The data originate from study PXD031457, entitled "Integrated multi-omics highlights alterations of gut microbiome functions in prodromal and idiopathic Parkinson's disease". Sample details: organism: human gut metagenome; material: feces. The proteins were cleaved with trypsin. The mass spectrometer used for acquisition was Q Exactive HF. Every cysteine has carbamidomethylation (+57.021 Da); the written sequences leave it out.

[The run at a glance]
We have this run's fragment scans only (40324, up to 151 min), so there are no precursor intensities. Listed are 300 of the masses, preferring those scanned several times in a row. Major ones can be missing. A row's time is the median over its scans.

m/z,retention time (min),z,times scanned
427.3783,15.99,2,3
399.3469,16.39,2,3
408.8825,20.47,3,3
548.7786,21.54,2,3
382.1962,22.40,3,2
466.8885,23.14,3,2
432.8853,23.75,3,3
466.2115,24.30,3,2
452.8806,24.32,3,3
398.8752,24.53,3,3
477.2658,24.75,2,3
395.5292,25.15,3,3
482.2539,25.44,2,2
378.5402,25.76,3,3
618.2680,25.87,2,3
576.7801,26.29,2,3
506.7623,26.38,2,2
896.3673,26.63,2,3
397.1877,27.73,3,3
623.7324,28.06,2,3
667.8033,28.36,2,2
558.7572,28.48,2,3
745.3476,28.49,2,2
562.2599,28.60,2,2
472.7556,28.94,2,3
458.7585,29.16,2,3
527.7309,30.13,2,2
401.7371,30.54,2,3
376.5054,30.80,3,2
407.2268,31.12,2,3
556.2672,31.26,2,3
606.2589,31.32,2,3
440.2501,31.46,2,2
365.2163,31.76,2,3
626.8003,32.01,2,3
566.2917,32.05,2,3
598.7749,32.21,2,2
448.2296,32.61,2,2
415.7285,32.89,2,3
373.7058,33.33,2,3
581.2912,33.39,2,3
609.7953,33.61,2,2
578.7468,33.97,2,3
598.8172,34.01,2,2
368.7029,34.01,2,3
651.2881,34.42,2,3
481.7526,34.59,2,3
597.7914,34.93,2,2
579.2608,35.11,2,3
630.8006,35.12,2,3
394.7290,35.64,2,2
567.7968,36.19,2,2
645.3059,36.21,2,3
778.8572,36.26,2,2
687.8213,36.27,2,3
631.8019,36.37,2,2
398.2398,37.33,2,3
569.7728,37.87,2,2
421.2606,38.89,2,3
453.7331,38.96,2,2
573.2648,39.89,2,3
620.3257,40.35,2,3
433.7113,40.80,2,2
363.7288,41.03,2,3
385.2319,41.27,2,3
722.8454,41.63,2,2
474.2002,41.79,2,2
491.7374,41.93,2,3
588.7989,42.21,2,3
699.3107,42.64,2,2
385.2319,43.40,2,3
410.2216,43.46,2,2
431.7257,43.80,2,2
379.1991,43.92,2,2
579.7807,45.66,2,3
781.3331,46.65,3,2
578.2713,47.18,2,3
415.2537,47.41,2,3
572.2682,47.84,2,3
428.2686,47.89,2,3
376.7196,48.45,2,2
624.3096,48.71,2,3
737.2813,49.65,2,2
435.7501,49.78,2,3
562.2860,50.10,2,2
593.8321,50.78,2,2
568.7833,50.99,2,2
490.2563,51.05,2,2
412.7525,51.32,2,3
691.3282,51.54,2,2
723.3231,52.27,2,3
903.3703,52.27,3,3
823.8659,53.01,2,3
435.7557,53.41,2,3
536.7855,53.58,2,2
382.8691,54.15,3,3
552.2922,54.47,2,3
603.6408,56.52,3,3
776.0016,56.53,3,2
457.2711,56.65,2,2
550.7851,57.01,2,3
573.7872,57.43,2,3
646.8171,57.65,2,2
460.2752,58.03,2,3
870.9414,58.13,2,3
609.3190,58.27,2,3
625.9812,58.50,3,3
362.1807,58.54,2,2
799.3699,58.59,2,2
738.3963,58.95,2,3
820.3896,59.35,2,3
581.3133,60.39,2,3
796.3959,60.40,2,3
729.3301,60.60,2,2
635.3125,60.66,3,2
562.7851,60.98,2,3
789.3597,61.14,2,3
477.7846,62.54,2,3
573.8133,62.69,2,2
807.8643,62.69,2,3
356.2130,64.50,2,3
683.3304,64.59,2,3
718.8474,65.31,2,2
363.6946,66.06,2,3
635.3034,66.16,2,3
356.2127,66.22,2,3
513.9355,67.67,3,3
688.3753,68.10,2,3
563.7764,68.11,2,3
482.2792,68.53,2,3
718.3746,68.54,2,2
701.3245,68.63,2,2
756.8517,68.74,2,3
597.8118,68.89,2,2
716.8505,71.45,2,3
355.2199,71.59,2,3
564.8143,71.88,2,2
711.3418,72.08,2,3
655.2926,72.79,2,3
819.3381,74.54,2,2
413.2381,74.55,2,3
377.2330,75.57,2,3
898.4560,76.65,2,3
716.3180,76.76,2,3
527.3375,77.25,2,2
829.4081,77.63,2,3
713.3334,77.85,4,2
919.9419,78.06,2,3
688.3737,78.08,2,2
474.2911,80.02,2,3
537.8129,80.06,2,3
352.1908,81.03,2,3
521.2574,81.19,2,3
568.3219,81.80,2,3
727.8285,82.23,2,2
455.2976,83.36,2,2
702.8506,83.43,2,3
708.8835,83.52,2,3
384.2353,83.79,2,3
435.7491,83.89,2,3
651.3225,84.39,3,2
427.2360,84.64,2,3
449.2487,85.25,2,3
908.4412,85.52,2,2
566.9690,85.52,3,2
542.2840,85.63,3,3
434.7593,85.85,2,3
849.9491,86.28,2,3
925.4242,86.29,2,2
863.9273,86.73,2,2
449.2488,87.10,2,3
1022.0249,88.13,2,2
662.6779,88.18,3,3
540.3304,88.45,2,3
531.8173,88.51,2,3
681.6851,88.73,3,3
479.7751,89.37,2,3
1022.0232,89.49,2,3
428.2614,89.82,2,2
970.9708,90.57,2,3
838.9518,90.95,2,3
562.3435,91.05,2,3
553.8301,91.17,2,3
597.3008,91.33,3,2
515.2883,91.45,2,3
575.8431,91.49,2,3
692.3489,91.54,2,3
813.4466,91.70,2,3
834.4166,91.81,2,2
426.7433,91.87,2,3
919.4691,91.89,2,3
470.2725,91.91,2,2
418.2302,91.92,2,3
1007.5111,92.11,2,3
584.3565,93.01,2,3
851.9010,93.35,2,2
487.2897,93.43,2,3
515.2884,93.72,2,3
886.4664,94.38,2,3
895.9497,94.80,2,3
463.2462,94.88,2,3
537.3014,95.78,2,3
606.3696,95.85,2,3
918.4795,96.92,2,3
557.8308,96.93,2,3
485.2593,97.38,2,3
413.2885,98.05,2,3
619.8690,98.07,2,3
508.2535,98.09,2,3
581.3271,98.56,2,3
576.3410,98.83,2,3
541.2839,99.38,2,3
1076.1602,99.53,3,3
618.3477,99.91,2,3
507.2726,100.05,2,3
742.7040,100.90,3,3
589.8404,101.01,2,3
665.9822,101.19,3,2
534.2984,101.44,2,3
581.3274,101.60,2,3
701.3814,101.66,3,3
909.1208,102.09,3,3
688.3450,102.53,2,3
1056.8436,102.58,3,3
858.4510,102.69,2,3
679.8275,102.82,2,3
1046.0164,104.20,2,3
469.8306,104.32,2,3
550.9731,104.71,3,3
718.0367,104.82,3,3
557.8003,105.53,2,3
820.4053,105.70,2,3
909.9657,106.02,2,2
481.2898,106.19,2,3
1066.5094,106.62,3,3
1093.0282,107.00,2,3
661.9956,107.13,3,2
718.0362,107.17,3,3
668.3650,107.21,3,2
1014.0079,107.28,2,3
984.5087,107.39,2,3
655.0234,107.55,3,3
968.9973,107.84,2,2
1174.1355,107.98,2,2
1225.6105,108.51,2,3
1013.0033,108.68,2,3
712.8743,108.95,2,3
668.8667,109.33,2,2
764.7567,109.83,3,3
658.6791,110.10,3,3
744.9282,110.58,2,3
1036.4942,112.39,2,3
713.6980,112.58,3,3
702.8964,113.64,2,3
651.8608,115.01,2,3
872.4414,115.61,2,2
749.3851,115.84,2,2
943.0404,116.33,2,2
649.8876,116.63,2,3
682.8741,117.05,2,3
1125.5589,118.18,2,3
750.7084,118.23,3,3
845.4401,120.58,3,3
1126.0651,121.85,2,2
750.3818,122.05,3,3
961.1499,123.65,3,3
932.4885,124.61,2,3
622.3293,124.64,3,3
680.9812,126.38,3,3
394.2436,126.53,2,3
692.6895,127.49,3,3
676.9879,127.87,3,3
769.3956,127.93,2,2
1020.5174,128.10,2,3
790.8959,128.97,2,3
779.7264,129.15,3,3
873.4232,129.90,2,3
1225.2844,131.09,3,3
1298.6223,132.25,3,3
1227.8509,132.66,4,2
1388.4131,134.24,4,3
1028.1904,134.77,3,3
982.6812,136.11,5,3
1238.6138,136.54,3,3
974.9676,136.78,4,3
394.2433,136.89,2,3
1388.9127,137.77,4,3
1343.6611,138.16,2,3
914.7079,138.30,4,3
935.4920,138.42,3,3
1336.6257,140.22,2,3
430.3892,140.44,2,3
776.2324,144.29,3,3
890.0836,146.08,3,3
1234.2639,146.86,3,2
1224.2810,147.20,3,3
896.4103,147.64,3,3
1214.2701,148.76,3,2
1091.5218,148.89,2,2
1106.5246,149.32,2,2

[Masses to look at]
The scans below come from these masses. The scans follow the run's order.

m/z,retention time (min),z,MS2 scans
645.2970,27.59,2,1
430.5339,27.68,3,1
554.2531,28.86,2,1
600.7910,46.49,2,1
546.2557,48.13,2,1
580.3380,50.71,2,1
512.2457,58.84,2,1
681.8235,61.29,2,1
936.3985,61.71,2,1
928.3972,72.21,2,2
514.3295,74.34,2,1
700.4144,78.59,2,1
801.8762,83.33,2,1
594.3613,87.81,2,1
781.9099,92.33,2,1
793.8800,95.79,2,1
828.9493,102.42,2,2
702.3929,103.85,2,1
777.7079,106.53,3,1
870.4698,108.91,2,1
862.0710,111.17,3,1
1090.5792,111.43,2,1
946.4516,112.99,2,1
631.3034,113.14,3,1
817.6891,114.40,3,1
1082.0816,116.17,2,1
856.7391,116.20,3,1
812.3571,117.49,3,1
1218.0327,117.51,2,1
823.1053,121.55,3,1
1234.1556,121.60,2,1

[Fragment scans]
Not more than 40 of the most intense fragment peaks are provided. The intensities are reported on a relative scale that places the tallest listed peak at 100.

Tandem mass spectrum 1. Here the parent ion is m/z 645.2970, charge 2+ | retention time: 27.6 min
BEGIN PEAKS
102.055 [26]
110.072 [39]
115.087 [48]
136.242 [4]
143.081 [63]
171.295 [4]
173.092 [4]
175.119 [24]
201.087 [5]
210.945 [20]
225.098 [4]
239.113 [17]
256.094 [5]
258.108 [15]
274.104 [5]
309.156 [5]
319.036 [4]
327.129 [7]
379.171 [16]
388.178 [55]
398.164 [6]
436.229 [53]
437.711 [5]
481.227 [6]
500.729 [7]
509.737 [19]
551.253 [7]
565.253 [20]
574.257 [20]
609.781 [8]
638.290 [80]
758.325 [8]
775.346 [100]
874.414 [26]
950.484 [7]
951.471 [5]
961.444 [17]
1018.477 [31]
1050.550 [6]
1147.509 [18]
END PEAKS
Peak annotations: 175.119 (y1); 436.229 (y3); 551.253 (y4); 638.290 (y5); 775.346 (y6); 388.178 (y6++); 874.414 (y7); 437.711 (y7++); 961.444 (y8); 481.227 (y8++); 1018.477 (y9); 509.737 (y9++); 1147.509 (y10); 574.257 (y10++); 609.781 (y11++); 143.081 (b2); 758.325 (y6-NH3); 379.171 (y6-H2O++); 500.729 (y9-H2O++); 565.253 (y10-H2O++); 398.164 (b5-H2O); 115.087 (a2); 173.092 (int. AE-CO); 201.087 (int. AE); 225.098 (int. HS); 256.094 (int. EGS-H2O); 258.108 (int. AEG); 274.104 (int. EGS); 102.055 (immonium E); 110.072 (immonium H)
Call: AAEGSVHSDNFR
Probability: 99%

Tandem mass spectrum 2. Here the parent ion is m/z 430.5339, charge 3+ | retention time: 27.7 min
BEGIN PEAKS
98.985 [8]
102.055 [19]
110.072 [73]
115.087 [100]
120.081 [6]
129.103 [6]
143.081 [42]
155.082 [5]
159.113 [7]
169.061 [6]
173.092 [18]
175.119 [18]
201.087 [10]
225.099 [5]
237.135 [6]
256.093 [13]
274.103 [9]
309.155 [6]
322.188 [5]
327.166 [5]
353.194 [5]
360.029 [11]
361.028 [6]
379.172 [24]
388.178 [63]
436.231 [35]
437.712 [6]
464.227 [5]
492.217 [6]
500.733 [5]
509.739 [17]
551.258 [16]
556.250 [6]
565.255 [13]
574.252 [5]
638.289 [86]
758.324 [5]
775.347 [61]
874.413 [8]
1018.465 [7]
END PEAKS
The same neutral mass as scan 1, at another charge and at about the same time. Recurring here: that scan's y4, y5, y6, y6++, y7, y7++, y9 and y9++.
Peak annotations: 175.119 (y1); 322.188 (y2); 436.231 (y3); 551.258 (y4); 638.289 (y5); 775.347 (y6); 388.178 (y6++); 874.413 (y7); 437.712 (y7++); 1018.465 (y9); 509.739 (y9++); 143.081 (b2); 758.324 (y6-NH3); 379.172 (y6-H2O++); 500.733 (y9-H2O++); 565.255 (y10-H2O++); 115.087 (a2); 173.092 (int. AE-CO); 201.087 (int. AE); 225.099 (int. HS); 237.135 (int. VH); 256.093 (int. EGS-H2O); 274.103 (int. EGS); 102.055 (immonium E); 110.072 (immonium H); 120.081 (immonium F)
Call: AAEGSVHSDNFR
Probability: 99%

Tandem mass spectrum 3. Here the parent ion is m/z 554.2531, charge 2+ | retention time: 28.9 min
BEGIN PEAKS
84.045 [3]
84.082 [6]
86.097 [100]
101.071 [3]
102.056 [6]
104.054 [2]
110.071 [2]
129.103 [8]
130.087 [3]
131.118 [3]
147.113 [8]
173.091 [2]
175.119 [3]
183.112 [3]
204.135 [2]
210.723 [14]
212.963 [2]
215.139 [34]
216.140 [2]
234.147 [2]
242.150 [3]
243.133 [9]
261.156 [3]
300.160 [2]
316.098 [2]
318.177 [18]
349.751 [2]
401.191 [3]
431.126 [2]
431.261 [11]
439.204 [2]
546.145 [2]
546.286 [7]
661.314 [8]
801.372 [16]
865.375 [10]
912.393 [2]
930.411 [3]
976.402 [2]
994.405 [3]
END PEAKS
Peak annotations: 147.113 (y1); 204.135 (y2); 261.156 (y3); 318.177 (y4); 431.261 (y5); 216.140 (y5++); 546.286 (y6); 661.314 (y7); 865.375 (y9); 994.405 (y10); 243.133 (b2); 300.160 (b3); 129.103 (y1-H2O); 130.087 (y1-NH3); 801.372 (y9-CH4SO); 930.411 (y10-CH4SO); 976.402 (y10-H2O); 215.139 (a2); 84.045 (immonium E-H2O); 84.082 (immonium K-NH3); 86.097 (immonium L/I); 102.056 (immonium E); 104.054 (immonium M)
Call: IEGM(+15.99)DDLGGGK
Probability: 99%

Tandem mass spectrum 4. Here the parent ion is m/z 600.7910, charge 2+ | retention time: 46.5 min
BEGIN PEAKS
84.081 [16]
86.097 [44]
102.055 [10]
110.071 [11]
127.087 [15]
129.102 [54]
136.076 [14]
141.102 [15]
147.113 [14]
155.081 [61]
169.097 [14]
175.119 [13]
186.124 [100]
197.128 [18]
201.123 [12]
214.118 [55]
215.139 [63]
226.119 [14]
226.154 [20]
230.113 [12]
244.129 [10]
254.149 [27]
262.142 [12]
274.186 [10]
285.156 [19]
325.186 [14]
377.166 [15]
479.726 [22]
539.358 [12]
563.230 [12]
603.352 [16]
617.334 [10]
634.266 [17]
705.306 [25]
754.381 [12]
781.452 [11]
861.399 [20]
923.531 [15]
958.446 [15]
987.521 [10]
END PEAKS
Peak annotations: 262.142 (y2); 377.166 (y3); 563.230 (y5); 634.266 (y6); 705.306 (y7); 861.399 (y9); 958.446 (y10); 479.726 (y10++); 244.129 (y2-H2O); 102.055 (a1); 215.139 (a2); 214.118 (int. AAA); 254.149 (int. PGV); 325.186 (int. PGVA); 84.081 (immonium K-NH3); 86.097 (immonium L/I)
Call: ELPGVAAADDKD
Probability: 99%

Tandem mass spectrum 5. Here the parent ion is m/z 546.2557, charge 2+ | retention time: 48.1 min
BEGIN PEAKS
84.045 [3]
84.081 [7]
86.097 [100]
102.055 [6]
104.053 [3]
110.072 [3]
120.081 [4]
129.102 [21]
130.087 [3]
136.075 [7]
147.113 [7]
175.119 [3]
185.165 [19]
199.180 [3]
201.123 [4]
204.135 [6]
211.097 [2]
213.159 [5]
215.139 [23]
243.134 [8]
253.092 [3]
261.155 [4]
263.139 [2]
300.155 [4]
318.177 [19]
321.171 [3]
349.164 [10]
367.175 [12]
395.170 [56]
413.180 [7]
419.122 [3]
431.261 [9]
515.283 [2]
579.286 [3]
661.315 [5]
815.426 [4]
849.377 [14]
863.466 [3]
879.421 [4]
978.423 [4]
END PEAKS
Against scan 3, this peptide measures about 15.99 Da lighter. Shared peaks include that scan's b2, b3, y1, y2, y3, y4, y5 and y7. Shifted by that mass: scan 3's y9 to 849.377, y10 to 978.423.
Peak annotations: 147.113 (y1); 204.135 (y2); 261.155 (y3); 318.177 (y4); 431.261 (y5); 661.315 (y7); 849.377 (y9); 978.423 (y10); 243.134 (b2); 300.155 (b3); 129.102 (y1-H2O); 130.087 (y1-NH3); 413.180 (b4-H2O); 215.139 (a2); 419.122 (int. GMDD); 84.045 (immonium E-H2O); 84.081 (immonium K-NH3); 86.097 (immonium L/I); 102.055 (immonium E); 104.053 (immonium M)
Call: IEGMDDLGGGK
Probability: 99%

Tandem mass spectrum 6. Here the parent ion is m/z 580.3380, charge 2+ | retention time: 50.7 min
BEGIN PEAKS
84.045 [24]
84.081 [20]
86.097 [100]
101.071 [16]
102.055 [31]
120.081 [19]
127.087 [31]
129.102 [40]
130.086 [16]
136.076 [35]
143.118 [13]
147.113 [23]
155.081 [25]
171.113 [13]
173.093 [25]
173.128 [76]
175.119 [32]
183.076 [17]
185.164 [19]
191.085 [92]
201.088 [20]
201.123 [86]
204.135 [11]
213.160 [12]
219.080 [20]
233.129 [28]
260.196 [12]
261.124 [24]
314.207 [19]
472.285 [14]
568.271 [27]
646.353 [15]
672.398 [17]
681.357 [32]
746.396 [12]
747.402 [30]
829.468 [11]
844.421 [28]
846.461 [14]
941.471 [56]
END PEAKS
Peak annotations: 147.113 (y1); 204.135 (y2); 646.353 (y8); 747.402 (y9); 846.461 (y10); 201.123 (b2); 314.207 (b3); 129.102 (y1-H2O); 130.086 (y1-NH3); 173.128 (a2); 84.081 (immonium K-NH3); 86.097 (immonium L/I)
Call: VTIVTGGASGIGK
Probability: 99%
Likely interfering peptide: M(+15.99)APYIYTER/2 at m/z 580.28, with 175.119 (y1); 219.080 (b2); 568.271 (y4); 681.357 (y5); 844.421 (y6); 941.471 (y7)

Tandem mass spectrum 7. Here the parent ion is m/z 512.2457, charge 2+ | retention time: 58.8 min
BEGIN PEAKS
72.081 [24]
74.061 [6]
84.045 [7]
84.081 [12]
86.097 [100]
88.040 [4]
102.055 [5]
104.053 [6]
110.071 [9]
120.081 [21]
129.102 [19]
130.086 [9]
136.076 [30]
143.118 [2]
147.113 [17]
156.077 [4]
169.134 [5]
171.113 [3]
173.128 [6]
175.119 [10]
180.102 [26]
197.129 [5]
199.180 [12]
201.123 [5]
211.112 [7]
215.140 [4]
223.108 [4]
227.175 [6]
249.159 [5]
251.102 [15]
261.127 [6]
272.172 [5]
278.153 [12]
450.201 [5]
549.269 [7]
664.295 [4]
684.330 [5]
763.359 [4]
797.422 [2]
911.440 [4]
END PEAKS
Peak annotations: 147.113 (y1); 278.153 (y2); 450.201 (y4); 549.269 (y5); 664.295 (y6); 763.359 (y7); 261.127 (b2); 129.102 (y1-H2O); 130.086 (y1-NH3); 197.129 (b2-CH4SO); 72.081 (immonium V); 84.081 (immonium K-NH3); 86.097 (immonium L/I); 88.040 (immonium D); 104.053 (immonium M)
Call: IM(+15.99)VDVGDMK
Probability: 99%

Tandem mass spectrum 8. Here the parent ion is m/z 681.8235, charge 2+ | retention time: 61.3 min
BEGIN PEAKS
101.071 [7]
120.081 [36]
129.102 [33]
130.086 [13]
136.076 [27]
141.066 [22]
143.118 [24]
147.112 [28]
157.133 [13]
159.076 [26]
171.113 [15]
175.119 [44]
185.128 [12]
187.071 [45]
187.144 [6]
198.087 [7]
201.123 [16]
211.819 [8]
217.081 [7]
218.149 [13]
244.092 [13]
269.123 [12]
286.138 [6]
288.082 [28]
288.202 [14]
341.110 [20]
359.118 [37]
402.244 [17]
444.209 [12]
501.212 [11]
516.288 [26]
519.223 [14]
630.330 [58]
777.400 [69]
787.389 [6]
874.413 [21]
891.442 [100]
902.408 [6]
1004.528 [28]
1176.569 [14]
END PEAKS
Peak annotations: 175.119 (y1); 288.202 (y2); 402.244 (y3); 516.288 (y4); 630.330 (y5); 777.400 (y6); 891.442 (y7); 1004.528 (y8); 1176.569 (y10); 187.071 (b2); 244.092 (b3); 359.118 (b4); 874.413 (y7-NH3); 341.110 (b4-H2O); 159.076 (a2); 286.138 (int. GDL); 288.082 (int. DGD); 120.081 (immonium F)
Call: ADGDLNFNNNLR
Probability: 99%

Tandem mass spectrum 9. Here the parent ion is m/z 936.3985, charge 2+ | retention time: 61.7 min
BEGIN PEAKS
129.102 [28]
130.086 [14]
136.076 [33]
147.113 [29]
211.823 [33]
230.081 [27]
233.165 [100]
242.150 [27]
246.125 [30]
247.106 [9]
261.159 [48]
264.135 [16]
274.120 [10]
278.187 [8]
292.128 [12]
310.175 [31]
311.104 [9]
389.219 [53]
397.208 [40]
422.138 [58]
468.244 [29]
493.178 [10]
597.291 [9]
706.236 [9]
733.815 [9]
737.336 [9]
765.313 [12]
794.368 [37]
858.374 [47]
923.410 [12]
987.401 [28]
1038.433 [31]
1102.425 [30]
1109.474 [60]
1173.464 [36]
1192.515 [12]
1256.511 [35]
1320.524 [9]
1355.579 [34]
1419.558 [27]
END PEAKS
Peak annotations: 147.113 (y1); 310.175 (y2); 397.208 (y3); 468.244 (y4); 597.291 (y5); 858.374 (y8); 987.401 (y9); 1102.425 (y10); 1173.464 (y11); 1320.524 (y12); 261.159 (b2); 389.219 (b3); 129.102 (y1-H2O); 130.086 (y1-NH3); 737.336 (y7-CH4SO); 794.368 (y8-CH4SO); 923.410 (y9-CH4SO); 1038.433 (y10-CH4SO); 1109.474 (y11-CH4SO); 1256.511 (y12-CH4SO); 1419.558 (y13-CH4SO); 233.165 (a2); 242.150 (int. LQ); 264.135 (int. QY-CO); 292.128 (int. QY); 311.104 (int. YM(+15.99)); 136.076 (immonium Y)
Call: FLQYM(+15.99)ADEGGM(+15.99)EASYK
Probability: 99%

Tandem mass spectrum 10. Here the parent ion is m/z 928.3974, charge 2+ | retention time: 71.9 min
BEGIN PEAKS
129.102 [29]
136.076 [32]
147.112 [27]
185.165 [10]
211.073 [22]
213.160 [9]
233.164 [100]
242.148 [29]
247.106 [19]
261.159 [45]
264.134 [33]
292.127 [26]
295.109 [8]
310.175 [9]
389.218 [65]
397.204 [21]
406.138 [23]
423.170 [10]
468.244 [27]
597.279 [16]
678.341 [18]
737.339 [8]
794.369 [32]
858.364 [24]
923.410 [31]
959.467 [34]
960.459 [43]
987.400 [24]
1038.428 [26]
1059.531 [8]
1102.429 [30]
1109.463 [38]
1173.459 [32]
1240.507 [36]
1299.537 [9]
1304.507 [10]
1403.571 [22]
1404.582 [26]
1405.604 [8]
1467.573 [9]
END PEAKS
Compared with scan 9, the neutral mass is about 16.00 Da lighter. Recurring here: that scan's y2, y3, y4, y5, y8, y9, y10 and y11. Moved by the same mass: scan 9's y12 to 1304.507.
Peak annotations: 147.112 (y1); 310.175 (y2); 397.204 (y3); 468.244 (y4); 597.279 (y5); 858.364 (y8); 987.400 (y9); 1102.429 (y10); 1173.459 (y11); 1304.507 (y12); 1467.573 (y13); 261.159 (b2); 389.218 (b3); 129.102 (y1-H2O); 794.369 (y8-CH4SO); 923.410 (y9-CH4SO); 1109.463 (y11-CH4SO); 1240.507 (y12-CH4SO); 1403.571 (y13-CH4SO); 737.339 (b6-NH3); 1038.428 (b9-NH3); 233.164 (a2); 242.148 (int. LQ); 264.134 (int. QY-CO); 292.127 (int. QY); 295.109 (int. YM); 423.170 (int. QYM); 136.076 (immonium Y); 1404.582 (y13-CH4SO M+1); 1405.604 (y13-CH4SO M+2)
Call: FLQYMADEGGM(+15.99)EASYK
Probability: 99%

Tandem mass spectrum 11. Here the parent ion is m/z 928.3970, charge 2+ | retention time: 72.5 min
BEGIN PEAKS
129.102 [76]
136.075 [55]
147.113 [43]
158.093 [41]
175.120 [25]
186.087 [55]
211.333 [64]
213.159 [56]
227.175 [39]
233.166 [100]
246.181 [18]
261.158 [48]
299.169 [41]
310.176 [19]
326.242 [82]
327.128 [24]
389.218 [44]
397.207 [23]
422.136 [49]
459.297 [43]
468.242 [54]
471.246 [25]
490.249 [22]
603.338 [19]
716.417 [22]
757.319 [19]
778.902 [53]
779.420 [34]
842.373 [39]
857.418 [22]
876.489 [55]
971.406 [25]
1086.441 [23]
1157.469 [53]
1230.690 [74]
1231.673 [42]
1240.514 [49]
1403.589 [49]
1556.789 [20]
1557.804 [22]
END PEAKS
Same precursor as scan 10. A modification may sit on another residue here, which would move the fragments between the two sites. Shared peaks include that scan's b2, b3, y1, y2, y3 and y4.
Peak annotations: 147.113 (y1); 310.176 (y2); 397.207 (y3); 468.242 (y4); 842.373 (y8); 971.406 (y9); 1086.441 (y10); 1157.469 (y11); 261.158 (b2); 389.218 (b3); 129.102 (y1-H2O); 1240.514 (y12-CH4SO); 1403.589 (y13-CH4SO); 233.166 (a2); 136.075 (immonium Y)
Call: FLQYM(+15.99)ADEGGMEASYK
Probability: 99%

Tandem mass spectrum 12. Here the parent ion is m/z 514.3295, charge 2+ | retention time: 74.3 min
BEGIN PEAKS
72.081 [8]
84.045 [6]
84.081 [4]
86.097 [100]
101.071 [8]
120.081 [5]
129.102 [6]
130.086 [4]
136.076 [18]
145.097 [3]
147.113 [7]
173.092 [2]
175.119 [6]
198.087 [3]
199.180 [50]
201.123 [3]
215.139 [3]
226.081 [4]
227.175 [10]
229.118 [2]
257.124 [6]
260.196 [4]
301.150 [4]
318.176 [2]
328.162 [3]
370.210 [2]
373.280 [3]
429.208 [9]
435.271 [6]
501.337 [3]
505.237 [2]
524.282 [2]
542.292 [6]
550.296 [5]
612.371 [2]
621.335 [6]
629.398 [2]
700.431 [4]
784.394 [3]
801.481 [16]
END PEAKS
Peak annotations: 147.113 (y1); 260.196 (y2); 373.280 (y3); 501.337 (y4); 629.398 (y5); 700.431 (y6); 801.481 (y7); 227.175 (b2); 129.102 (y1-H2O); 130.086 (y1-NH3); 612.371 (y5-NH3); 199.180 (a2); 145.097 (int. TA-CO); 173.092 (int. TA); 215.139 (int. IT); 257.124 (int. QQ); 301.150 (int. TAQ); 328.162 (int. AQQ); 370.210 (int. QQI); 429.208 (int. TAQQ); 84.045 (immonium Q-NH3); 84.081 (immonium K-NH3); 86.097 (immonium L/I); 101.071 (immonium Q)
Call: LITAQQILK
Probability: 99%

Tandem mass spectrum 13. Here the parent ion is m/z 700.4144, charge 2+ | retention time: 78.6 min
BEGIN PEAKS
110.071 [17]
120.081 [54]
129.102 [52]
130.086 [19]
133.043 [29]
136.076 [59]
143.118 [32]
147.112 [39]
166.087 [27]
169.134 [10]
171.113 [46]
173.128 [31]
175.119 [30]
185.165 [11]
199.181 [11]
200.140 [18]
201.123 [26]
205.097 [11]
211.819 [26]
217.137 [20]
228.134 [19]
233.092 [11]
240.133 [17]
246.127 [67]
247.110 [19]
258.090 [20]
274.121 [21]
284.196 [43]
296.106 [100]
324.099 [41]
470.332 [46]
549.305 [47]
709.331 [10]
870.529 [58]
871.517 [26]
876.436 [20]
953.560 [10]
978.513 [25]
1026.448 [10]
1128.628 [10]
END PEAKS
Peak annotations: 147.112 (y1); 470.332 (y4); 870.529 (y8); 171.113 (b2); 284.196 (b3); 129.102 (y1-H2O); 130.086 (y1-NH3); 953.560 (y9-CH4SO); 143.118 (a2)
Call: AVIVM(+15.99)PTTTPLIK
Probability: 90%

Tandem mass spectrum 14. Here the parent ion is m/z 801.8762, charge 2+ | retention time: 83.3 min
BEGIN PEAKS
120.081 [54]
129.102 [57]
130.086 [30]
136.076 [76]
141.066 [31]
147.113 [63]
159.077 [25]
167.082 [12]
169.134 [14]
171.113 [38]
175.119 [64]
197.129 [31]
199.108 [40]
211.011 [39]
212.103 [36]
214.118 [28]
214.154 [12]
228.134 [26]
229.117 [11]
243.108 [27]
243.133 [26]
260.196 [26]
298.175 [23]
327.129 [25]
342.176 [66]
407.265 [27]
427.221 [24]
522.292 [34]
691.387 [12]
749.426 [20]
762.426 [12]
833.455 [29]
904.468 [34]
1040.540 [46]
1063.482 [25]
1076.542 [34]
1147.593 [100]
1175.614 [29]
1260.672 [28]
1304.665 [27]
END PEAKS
Peak annotations: 147.113 (y1); 260.196 (y2); 407.265 (y3); 522.292 (y4); 1040.540 (y8); 159.077 (b2); 129.102 (y1-H2O); 130.086 (y1-NH3); 141.066 (b2-H2O); 212.103 (b3-H2O); 327.129 (b4-H2O); 120.081 (immonium F); 136.076 (immonium Y)
Call: GTADAM(+15.99)YQNIDFLK
Probability: 99%

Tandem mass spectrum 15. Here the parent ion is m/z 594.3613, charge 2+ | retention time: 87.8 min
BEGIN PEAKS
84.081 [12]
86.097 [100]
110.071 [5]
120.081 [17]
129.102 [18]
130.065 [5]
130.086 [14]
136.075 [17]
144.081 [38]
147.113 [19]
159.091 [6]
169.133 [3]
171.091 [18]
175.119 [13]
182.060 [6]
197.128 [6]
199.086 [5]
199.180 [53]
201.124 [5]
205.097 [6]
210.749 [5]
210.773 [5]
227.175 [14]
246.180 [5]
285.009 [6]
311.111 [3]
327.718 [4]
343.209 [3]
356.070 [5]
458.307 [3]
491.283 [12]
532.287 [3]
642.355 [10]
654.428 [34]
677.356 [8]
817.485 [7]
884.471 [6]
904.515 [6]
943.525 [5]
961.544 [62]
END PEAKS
Peak annotations: 175.119 (y1); 458.307 (y4); 654.428 (y6); 327.718 (y6++); 817.485 (y7); 904.515 (y8); 961.544 (y9); 227.175 (b2); 943.525 (y9-H2O); 199.180 (a2); 169.133 (int. PV-CO); 197.128 (int. PV); 86.097 (immonium L/I); 136.075 (immonium Y)
Call: LIGSYPVIGIR
Probability: 99%

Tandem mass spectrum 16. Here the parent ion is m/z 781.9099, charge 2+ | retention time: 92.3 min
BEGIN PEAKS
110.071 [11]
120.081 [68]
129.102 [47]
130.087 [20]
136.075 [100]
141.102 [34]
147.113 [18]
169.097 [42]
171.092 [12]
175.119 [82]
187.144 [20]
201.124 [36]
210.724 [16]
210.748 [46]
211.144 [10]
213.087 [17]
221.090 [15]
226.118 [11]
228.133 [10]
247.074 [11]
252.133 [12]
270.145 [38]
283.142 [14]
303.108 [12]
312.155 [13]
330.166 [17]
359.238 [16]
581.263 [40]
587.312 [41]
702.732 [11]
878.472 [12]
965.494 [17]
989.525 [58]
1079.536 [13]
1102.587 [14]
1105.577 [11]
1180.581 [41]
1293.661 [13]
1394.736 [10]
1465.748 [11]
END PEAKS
Peak annotations: 175.119 (y1); 359.238 (y3); 878.472 (y7); 965.494 (y8); 1079.536 (y9); 1180.581 (y10); 1293.661 (y11); 1394.736 (y12); 1465.748 (y13); 169.097 (b2); 270.145 (b3); 252.133 (b3-H2O); 141.102 (a2); 201.124 (int. SL); 136.075 (immonium Y)
Call: PATLTNSLYQDLAR
Probability: 99%

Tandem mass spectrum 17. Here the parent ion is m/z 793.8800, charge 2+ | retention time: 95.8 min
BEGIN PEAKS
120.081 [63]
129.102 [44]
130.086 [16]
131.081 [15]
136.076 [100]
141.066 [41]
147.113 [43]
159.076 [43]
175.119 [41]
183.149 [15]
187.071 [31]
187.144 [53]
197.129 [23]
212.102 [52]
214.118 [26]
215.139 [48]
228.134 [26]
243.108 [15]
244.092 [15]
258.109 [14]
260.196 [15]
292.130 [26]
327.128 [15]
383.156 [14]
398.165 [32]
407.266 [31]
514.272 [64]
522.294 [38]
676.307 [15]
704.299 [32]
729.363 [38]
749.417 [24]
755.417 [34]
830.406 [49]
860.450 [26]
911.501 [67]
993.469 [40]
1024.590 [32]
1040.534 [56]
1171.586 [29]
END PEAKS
Against scan 14, this peptide measures about 15.99 Da lighter. Recurring here: scan 14's b2, y1, y2, y3, y4 and y8.
Peak annotations: 147.113 (y1); 260.196 (y2); 407.266 (y3); 522.294 (y4); 749.417 (y6); 1040.534 (y8); 1171.586 (y9); 159.076 (b2); 129.102 (y1-H2O); 130.086 (y1-NH3); 860.450 (y7-NH3); 141.066 (b2-H2O); 212.102 (b3-H2O); 327.128 (b4-H2O); 398.165 (b5-H2O); 131.081 (a2); 187.071 (int. AD); 228.134 (int. NI); 243.108 (int. QN); 258.109 (int. ADA); 292.130 (int. YQ); 120.081 (immonium F); 136.076 (immonium Y)
Call: GTADAMYQNIDFLK
Probability: 99%

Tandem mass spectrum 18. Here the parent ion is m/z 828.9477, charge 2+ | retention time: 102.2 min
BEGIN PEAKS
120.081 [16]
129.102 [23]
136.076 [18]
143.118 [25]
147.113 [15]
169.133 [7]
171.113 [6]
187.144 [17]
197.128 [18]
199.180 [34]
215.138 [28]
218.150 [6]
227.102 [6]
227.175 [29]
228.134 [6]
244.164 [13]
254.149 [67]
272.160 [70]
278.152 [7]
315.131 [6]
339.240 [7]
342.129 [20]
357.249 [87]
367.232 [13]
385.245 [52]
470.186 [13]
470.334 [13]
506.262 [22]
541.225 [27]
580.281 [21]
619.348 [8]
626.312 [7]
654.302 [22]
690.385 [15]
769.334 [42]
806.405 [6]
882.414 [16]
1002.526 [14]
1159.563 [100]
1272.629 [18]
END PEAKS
Peak annotations: 147.113 (y1); 278.152 (y2); 506.262 (y4); 619.348 (y5); 690.385 (y6); 1159.563 (y10); 580.281 (y10++); 1272.629 (y11); 215.138 (b2); 272.160 (b3); 385.245 (b4); 129.102 (y1-H2O); 197.128 (b2-H2O); 254.149 (b3-H2O); 367.232 (b4-H2O); 187.144 (a2); 244.164 (a3); 357.249 (a4); 143.118 (int. GI-CO); 171.113 (int. GI); 199.180 (int. II-CO); 227.102 (int. PE); 227.175 (int. II); 315.131 (int. DQA); 342.129 (int. PED); 470.186 (int. PEDQ); 541.225 (int. PEDQA); 654.302 (int. PEDQAI)
Call: LTGIIPEDQAIDLMK
Probability: 99%

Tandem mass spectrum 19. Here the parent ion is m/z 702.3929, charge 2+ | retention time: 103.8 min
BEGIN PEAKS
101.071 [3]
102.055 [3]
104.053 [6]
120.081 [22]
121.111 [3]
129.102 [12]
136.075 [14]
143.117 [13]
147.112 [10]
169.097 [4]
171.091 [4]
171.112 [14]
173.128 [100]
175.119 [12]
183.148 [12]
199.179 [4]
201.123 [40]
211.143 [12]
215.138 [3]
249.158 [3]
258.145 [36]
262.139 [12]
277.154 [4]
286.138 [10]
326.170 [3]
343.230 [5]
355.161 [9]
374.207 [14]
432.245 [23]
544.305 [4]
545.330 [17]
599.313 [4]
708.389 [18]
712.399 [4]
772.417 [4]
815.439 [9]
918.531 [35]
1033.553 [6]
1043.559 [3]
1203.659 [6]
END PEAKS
Peak annotations: 147.112 (y1); 262.139 (y2); 432.245 (y4); 545.330 (y5); 708.389 (y6); 918.531 (y8); 1033.553 (y9); 1203.659 (y11); 201.123 (b2); 258.145 (b3); 129.102 (y1-H2O); 173.128 (a2); 143.117 (int. LG-CO); 171.112 (int. LG); 183.148 (int. PI-CO); 211.143 (int. PI); 249.158 (int. IY-CO); 277.154 (int. IY); 286.138 (int. GLD); 326.170 (int. LDP); 374.207 (int. PIY); 544.305 (int. PIYLG); 136.075 (immonium Y)
Call: SLGLDPIYLGIDK
Probability: 99%

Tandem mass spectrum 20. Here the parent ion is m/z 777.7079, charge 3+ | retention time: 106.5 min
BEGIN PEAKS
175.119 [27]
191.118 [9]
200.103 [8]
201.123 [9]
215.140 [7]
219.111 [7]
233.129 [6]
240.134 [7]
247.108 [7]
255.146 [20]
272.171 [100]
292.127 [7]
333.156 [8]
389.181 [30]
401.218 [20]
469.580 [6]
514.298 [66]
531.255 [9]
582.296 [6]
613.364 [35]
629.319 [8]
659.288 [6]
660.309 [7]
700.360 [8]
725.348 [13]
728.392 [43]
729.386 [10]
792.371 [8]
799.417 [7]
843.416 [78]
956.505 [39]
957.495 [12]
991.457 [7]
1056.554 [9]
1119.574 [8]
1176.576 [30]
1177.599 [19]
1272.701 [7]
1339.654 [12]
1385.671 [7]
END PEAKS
Peak annotations: 175.119 (y1); 272.171 (y2); 401.218 (y3); 514.298 (y4); 613.364 (y5); 728.392 (y6); 843.416 (y7); 956.505 (y8); 1119.574 (y9); 1176.576 (y10); 1339.654 (y11); 219.111 (b2); 333.156 (b3); 792.371 (b7); 991.457 (b9); 255.146 (y2-NH3); 725.348 (y12-H2O++); 191.118 (a2); 200.103 (int. QA); 292.127 (int. YQ); 389.181 (int. PYQ); 531.255 (int. PYQAA); 729.386 (y6 M+1); 957.495 (y8 M+1); 1177.599 (y10 M+1)
Call: FANPYQAAQYGYIDDVIEPR selected as M+1
Probability: 99%

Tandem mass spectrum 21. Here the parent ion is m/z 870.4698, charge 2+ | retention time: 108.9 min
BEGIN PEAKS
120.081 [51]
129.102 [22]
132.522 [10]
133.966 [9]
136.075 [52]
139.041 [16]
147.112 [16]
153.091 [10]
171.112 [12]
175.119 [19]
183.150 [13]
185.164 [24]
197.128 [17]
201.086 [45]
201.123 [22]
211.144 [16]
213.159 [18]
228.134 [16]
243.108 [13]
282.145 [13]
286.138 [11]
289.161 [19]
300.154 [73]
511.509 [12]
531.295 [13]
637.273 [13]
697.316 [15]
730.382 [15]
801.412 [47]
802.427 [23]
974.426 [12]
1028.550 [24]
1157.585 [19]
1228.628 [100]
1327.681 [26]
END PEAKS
Peak annotations: 175.119 (y1); 289.161 (y2); 531.295 (y4); 730.382 (y6); 801.412 (y7); 1028.550 (y9); 1157.585 (y10); 1228.628 (y11); 1327.681 (y12); 201.086 (b2); 300.154 (b3); 282.145 (b3-H2O); 171.112 (int. AV); 185.164 (int. VL-CO); 213.159 (int. VL); 228.134 (int. NI); 802.427 (y7 M+1)
Call: EAVLVAENIAAQLENR
Probability: 99%

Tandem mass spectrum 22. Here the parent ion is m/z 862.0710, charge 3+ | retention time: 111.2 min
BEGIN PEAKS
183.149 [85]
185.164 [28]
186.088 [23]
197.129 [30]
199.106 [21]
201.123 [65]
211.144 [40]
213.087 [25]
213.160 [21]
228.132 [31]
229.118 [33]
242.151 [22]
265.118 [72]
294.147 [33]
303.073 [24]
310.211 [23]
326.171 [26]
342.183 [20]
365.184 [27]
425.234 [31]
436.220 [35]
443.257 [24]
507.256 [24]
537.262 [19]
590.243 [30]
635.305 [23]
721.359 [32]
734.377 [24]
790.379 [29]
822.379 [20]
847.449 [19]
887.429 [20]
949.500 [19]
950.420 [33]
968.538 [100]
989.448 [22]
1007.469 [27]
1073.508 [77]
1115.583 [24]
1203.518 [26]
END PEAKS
Peak annotations: 294.147 (y2); 365.184 (y3); 436.220 (y4); 507.256 (y5); 950.420 (y9); 822.379 (b7); 1007.469 (b9); 443.257 (y5-CH4SO); 1203.518 (y12-CH4SO); 590.243 (b5-H2O); 989.448 (b9-H2O); 265.118 (a2); 242.151 (int. VAA); 310.211 (int. PLV); 425.234 (int. PLVD)
Call: EYSLDLTGQPLVDAMDDNVAAAM(+15.99)K selected as M+1
Probability: 90%

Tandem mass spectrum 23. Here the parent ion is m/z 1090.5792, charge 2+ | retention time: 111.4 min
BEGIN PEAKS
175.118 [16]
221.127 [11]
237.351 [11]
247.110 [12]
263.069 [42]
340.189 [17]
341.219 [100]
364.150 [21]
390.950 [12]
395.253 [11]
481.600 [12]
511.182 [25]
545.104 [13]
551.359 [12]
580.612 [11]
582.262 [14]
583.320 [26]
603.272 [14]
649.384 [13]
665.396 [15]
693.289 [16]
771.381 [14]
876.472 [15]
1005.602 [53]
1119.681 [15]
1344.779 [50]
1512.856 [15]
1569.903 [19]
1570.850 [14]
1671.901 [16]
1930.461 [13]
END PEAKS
Peak annotations: 341.219 (y3); 583.320 (y6); 1005.602 (y10); 1344.779 (y13); 1512.856 (y15); 1569.903 (y16); 364.150 (b3); 511.182 (b4); 603.272 (b6-CH4SO); 221.127 (a2); 247.110 (int. M(+15.99)V); 263.069 (int. DM(+15.99)); 340.189 (int. PEL); 551.359 (int. PVILGA); 649.384 (int. PELPVI)
Call: TFDM(+15.99)VGPAPELPVILGANPPK selected as M+1
Probability: 90%

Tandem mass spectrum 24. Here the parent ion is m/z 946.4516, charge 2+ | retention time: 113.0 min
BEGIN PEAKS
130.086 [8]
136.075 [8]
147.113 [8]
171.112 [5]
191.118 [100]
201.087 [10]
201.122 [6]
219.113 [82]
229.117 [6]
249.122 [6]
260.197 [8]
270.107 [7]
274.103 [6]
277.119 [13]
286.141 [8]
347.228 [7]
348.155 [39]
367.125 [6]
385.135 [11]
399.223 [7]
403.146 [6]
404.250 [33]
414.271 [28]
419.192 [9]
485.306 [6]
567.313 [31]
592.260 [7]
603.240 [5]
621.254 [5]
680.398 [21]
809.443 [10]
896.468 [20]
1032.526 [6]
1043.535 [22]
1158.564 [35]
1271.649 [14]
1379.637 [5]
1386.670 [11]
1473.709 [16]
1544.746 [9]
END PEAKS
Peak annotations: 147.113 (y1); 260.197 (y2); 347.228 (y3); 404.250 (y4); 567.313 (y5); 680.398 (y6); 809.443 (y7); 896.468 (y8); 1043.535 (y9); 1158.564 (y10); 1271.649 (y11); 1386.670 (y12); 1473.709 (y13); 1544.746 (y14); 219.113 (b2); 348.155 (b3); 419.192 (b4); 621.254 (b6); 130.086 (y1-NH3); 603.240 (b6-H2O); 191.118 (a2); 201.087 (int. EA); 201.122 (int. SL); 229.117 (int. DI); 249.122 (int. FE-CO); 274.103 (int. ASD); 277.119 (int. FE); 403.146 (int. EASD); 136.075 (immonium Y)
Call: AFEASDIDFSELYGSLK
Probability: 99%

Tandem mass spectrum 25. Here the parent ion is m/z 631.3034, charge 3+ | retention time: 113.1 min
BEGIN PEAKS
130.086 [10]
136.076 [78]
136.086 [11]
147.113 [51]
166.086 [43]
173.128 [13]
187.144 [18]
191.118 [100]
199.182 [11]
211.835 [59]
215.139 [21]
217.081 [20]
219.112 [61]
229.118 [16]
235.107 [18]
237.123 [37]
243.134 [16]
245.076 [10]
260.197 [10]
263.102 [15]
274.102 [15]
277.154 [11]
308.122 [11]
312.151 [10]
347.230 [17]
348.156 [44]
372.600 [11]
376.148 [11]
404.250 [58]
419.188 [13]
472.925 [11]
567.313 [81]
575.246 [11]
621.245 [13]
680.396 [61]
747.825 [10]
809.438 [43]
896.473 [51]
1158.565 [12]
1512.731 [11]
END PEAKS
The same neutral mass as scan 24, at another charge and at about the same time. Recurring here: that scan's y2, y3, y4, y5, y6, y7, y8 and y10.
Peak annotations: 147.113 (y1); 260.197 (y2); 347.230 (y3); 404.250 (y4); 567.313 (y5); 680.396 (y6); 809.438 (y7); 896.473 (y8); 1158.565 (y10); 219.112 (b2); 348.156 (b3); 419.188 (b4); 621.245 (b6); 130.086 (y1-NH3); 191.118 (a2); 215.139 (int. EL-CO); 217.081 (int. SE); 229.118 (int. DI); 235.107 (int. FS); 243.134 (int. EL); 263.102 (int. DF); 274.102 (int. ASD); 277.154 (int. LY); 308.122 (int. YGS); 136.076 (immonium Y)
Call: AFEASDIDFSELYGSLK
Probability: 99%

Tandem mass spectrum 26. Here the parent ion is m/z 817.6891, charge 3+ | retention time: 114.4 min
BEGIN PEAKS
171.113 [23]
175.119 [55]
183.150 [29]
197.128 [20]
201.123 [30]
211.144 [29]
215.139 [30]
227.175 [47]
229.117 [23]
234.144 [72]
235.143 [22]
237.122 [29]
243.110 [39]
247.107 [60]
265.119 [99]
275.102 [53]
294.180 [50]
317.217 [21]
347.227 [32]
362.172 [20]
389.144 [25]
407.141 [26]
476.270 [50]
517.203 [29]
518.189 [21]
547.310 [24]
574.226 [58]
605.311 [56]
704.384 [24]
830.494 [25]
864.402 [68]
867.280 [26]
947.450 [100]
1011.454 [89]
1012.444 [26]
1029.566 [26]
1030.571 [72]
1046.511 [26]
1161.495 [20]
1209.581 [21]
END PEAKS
Peak annotations: 234.144 (y2); 347.227 (y3); 476.270 (y4); 605.311 (y5); 704.384 (y6); 864.402 (y7); 1011.454 (y8); 1161.495 (y20++); 407.141 (b4); 867.280 (b8); 947.450 (y8-CH4SO); 1046.511 (y9-CH4SO); 1209.581 (y10-CH4SO); 275.102 (b2-H2O); 389.144 (b4-H2O); 517.203 (b5-H2O); 518.189 (b5-NH3); 574.226 (b6-H2O); 265.119 (a2); 183.150 (int. PL-CO); 197.128 (int. LT-H2O); 201.123 (int. LS); 211.144 (int. PL); 215.139 (int. LT); 229.117 (int. VE); 243.110 (int. GGQ); 247.107 (int. VM(+15.99)); 235.143 (y2 M+1); 1012.444 (y8 M+1)
Call: EYGGQGCDPLTYVM(+15.99)CVEELSK
Probability: 99%

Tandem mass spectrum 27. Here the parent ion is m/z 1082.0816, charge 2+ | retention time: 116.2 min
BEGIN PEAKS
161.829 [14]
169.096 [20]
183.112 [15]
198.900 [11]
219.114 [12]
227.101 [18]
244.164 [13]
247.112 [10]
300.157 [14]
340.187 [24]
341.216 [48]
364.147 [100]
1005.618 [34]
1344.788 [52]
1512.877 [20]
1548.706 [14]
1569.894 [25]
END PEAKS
Peak annotations: 244.164 (y2); 341.216 (y3); 1005.618 (y10); 1344.788 (y13); 1512.877 (y15); 1569.894 (y16); 364.147 (b3); 169.096 (int. PA); 227.101 (int. PE); 340.187 (int. PEL)
Call: TFDMVGPAPELPVILGANPPK
Probability: 90%

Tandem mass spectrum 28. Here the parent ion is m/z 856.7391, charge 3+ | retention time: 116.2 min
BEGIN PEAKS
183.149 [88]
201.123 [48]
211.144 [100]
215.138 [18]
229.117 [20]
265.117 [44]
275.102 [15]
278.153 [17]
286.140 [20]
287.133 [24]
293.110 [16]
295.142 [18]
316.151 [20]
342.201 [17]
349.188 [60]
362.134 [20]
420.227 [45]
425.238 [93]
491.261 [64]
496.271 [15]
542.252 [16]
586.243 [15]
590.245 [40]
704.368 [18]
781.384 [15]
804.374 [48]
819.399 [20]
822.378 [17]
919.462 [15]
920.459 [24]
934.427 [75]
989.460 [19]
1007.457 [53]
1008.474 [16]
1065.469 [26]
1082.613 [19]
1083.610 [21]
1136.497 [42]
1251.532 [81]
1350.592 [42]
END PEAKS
Peak annotations: 278.153 (y2); 349.188 (y3); 420.227 (y4); 491.261 (y5); 704.368 (y7); 819.399 (y8); 934.427 (y9); 1065.469 (y10); 1136.497 (y11); 1251.532 (y12); 1350.592 (y13); 293.110 (b2); 822.378 (b7); 1007.457 (b9); 275.102 (b2-H2O); 362.134 (b3-H2O); 590.245 (b5-H2O); 804.374 (b7-H2O); 989.460 (b9-H2O); 265.117 (a2); 183.149 (int. PL-CO); 201.123 (int. SL); 211.144 (int. PL); 215.138 (int. LT); 229.117 (int. LD); 286.140 (int. VDA); 287.133 (int. TGQ); 316.151 (int. SLD); 342.201 (int. LDL); 425.238 (int. PLVD); 496.271 (int. PLVDA); 1008.474 (b9 M+1)
Call: EYSLDLTGQPLVDAMDDNVAAAMK selected as M+1
Probability: 99%

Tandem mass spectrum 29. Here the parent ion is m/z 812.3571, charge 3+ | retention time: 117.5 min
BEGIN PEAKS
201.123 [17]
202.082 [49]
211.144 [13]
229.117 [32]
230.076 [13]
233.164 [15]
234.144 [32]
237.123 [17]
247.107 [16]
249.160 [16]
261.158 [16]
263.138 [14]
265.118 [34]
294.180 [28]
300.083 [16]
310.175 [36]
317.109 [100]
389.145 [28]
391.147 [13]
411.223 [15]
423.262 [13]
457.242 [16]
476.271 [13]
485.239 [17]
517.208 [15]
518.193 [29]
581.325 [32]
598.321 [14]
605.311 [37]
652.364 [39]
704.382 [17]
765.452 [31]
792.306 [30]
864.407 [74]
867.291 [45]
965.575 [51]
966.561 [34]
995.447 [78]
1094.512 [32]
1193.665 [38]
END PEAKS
Compared with scan 26, this peptide measures about 16.00 Da lighter. The peaks in common include that scan's b8, y2, y4, y5, y6 and y7. Shifted by that mass: that scan's y8 to 995.447.
Peak annotations: 234.144 (y2); 476.271 (y4); 605.311 (y5); 704.382 (y6); 864.407 (y7); 995.447 (y8); 1094.512 (y9); 867.291 (b8); 389.145 (b4-H2O); 517.208 (b5-H2O); 518.193 (b5-NH3); 265.118 (a2); 391.147 (int. VMC)
Call: EYGGQGCDPLTYVMCVEELSK
Probability: 90%

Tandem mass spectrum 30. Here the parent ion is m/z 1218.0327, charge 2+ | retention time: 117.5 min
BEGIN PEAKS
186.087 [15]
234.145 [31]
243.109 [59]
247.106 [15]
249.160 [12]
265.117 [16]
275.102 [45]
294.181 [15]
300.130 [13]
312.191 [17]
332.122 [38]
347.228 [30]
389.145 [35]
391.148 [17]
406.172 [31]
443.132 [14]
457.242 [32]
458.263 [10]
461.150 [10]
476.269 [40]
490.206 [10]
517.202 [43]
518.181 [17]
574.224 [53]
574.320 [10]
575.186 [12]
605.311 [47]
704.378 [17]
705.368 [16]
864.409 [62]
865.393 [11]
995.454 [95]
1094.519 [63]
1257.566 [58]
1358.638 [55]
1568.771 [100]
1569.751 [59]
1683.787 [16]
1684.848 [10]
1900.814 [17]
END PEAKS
The same neutral mass as scan 29, at another charge and at about the same time. The peaks in common include that scan's y2, y4, y5, y6, y7, y8 and y9.
Peak annotations: 234.145 (y2); 347.228 (y3); 476.269 (y4); 605.311 (y5); 704.378 (y6); 864.409 (y7); 995.454 (y8); 1094.519 (y9); 1257.566 (y10); 1358.638 (y11); 1568.771 (y13); 1683.787 (y14); 1900.814 (y16); 458.263 (y4-H2O); 275.102 (b2-H2O); 332.122 (b3-H2O); 389.145 (b4-H2O); 517.202 (b5-H2O); 518.181 (b5-NH3); 574.224 (b6-H2O); 265.117 (a2); 186.087 (int. GQ); 243.109 (int. GGQ); 294.181 (int. PLT-H2O); 300.130 (int. GGQG); 312.191 (int. PLT); 391.148 (int. VMC); 406.172 (int. YGGQ); 461.150 (int. QGCD); 490.206 (int. VMCV); 574.320 (int. PLTYV); 705.368 (int. PLTYVM); 1569.751 (y13 M+1)
Call: EYGGQGCDPLTYVMCVEELSK
Probability: 99%

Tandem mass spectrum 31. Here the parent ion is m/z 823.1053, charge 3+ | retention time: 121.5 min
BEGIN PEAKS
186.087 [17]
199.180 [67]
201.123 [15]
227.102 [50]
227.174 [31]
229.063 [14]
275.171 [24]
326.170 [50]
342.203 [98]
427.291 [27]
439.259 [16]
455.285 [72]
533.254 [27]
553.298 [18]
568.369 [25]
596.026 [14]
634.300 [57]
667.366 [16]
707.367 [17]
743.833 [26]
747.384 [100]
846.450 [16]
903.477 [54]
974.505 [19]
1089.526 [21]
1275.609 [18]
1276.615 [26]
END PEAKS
Peak annotations: 275.171 (y3); 533.254 (y5); 634.300 (y6); 747.384 (y7); 846.450 (y8); 903.477 (y9); 974.505 (y10); 1089.526 (y11); 1275.609 (y13); 227.174 (b2); 342.203 (b3); 455.285 (b4); 568.369 (b5); 201.123 (y2-NH3); 199.180 (a2); 427.291 (a4); 186.087 (int. NA); 227.102 (int. PE); 326.170 (int. PEV); 439.259 (int. DILP); 553.298 (int. PEVLN); 1276.615 (y13 M+1)
Call: ILDILPEVLNAGEDAGVLTEEGAK selected as M+1
Probability: 99%

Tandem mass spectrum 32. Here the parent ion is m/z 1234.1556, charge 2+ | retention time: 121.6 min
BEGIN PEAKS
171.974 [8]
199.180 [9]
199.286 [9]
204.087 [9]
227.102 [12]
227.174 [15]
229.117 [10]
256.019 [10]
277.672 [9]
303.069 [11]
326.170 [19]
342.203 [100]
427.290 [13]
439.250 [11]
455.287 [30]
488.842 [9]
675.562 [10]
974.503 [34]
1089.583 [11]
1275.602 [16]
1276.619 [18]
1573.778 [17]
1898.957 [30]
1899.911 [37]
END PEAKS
Peak annotations: 974.503 (y10); 1275.602 (y13); 1573.778 (y16); 1898.957 (y19); 227.174 (b2); 342.203 (b3); 455.287 (b4); 199.180 (a2); 427.290 (a4); 227.102 (int. PE); 229.117 (int. LD); 326.170 (int. PEV); 439.250 (int. DILP); 1276.619 (y13 M+1)
Call: ILDILPEVLNAGEDAGVLTEEGAK selected as M+1
Probability: 90%

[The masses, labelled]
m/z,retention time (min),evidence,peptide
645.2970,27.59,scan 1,AAEGSVHSDNFR
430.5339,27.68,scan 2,AAEGSVHSDNFR
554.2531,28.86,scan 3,IEGM(+15.99)DDLGGGK
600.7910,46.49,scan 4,ELPGVAAADDKD
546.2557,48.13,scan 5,IEGMDDLGGGK
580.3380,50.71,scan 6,VTIVTGGASGIGK
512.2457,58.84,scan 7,IM(+15.99)VDVGDMK
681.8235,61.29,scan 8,ADGDLNFNNNLR
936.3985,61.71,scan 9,FLQYM(+15.99)ADEGGM(+15.99)EASYK
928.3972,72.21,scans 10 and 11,FLQYMADEGGM(+15.99)EASYK
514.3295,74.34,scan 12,LITAQQILK
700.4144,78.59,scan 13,AVIVM(+15.99)PTTTPLIK
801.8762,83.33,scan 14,GTADAM(+15.99)YQNIDFLK
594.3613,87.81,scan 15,LIGSYPVIGIR
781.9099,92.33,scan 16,PATLTNSLYQDLAR
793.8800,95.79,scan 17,GTADAMYQNIDFLK
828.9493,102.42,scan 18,LTGIIPEDQAIDLMK
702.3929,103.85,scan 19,SLGLDPIYLGIDK
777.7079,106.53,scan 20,FANPYQAAQYGYIDDVIEPR selected as M+1
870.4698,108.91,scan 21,EAVLVAENIAAQLENR
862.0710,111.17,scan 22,EYSLDLTGQPLVDAMDDNVAAAM(+15.99)K selected as M+1
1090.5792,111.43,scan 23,TFDM(+15.99)VGPAPELPVILGANPPK selected as M+1
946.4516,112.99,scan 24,AFEASDIDFSELYGSLK
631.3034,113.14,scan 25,AFEASDIDFSELYGSLK
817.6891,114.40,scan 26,EYGGQGCDPLTYVM(+15.99)CVEELSK
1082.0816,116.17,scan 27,TFDMVGPAPELPVILGANPPK
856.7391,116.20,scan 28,EYSLDLTGQPLVDAMDDNVAAAMK selected as M+1
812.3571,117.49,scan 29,EYGGQGCDPLTYVMCVEELSK
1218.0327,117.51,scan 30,EYGGQGCDPLTYVMCVEELSK
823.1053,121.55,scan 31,ILDILPEVLNAGEDAGVLTEEGAK selected as M+1
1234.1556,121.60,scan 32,ILDILPEVLNAGEDAGVLTEEGAK selected as M+1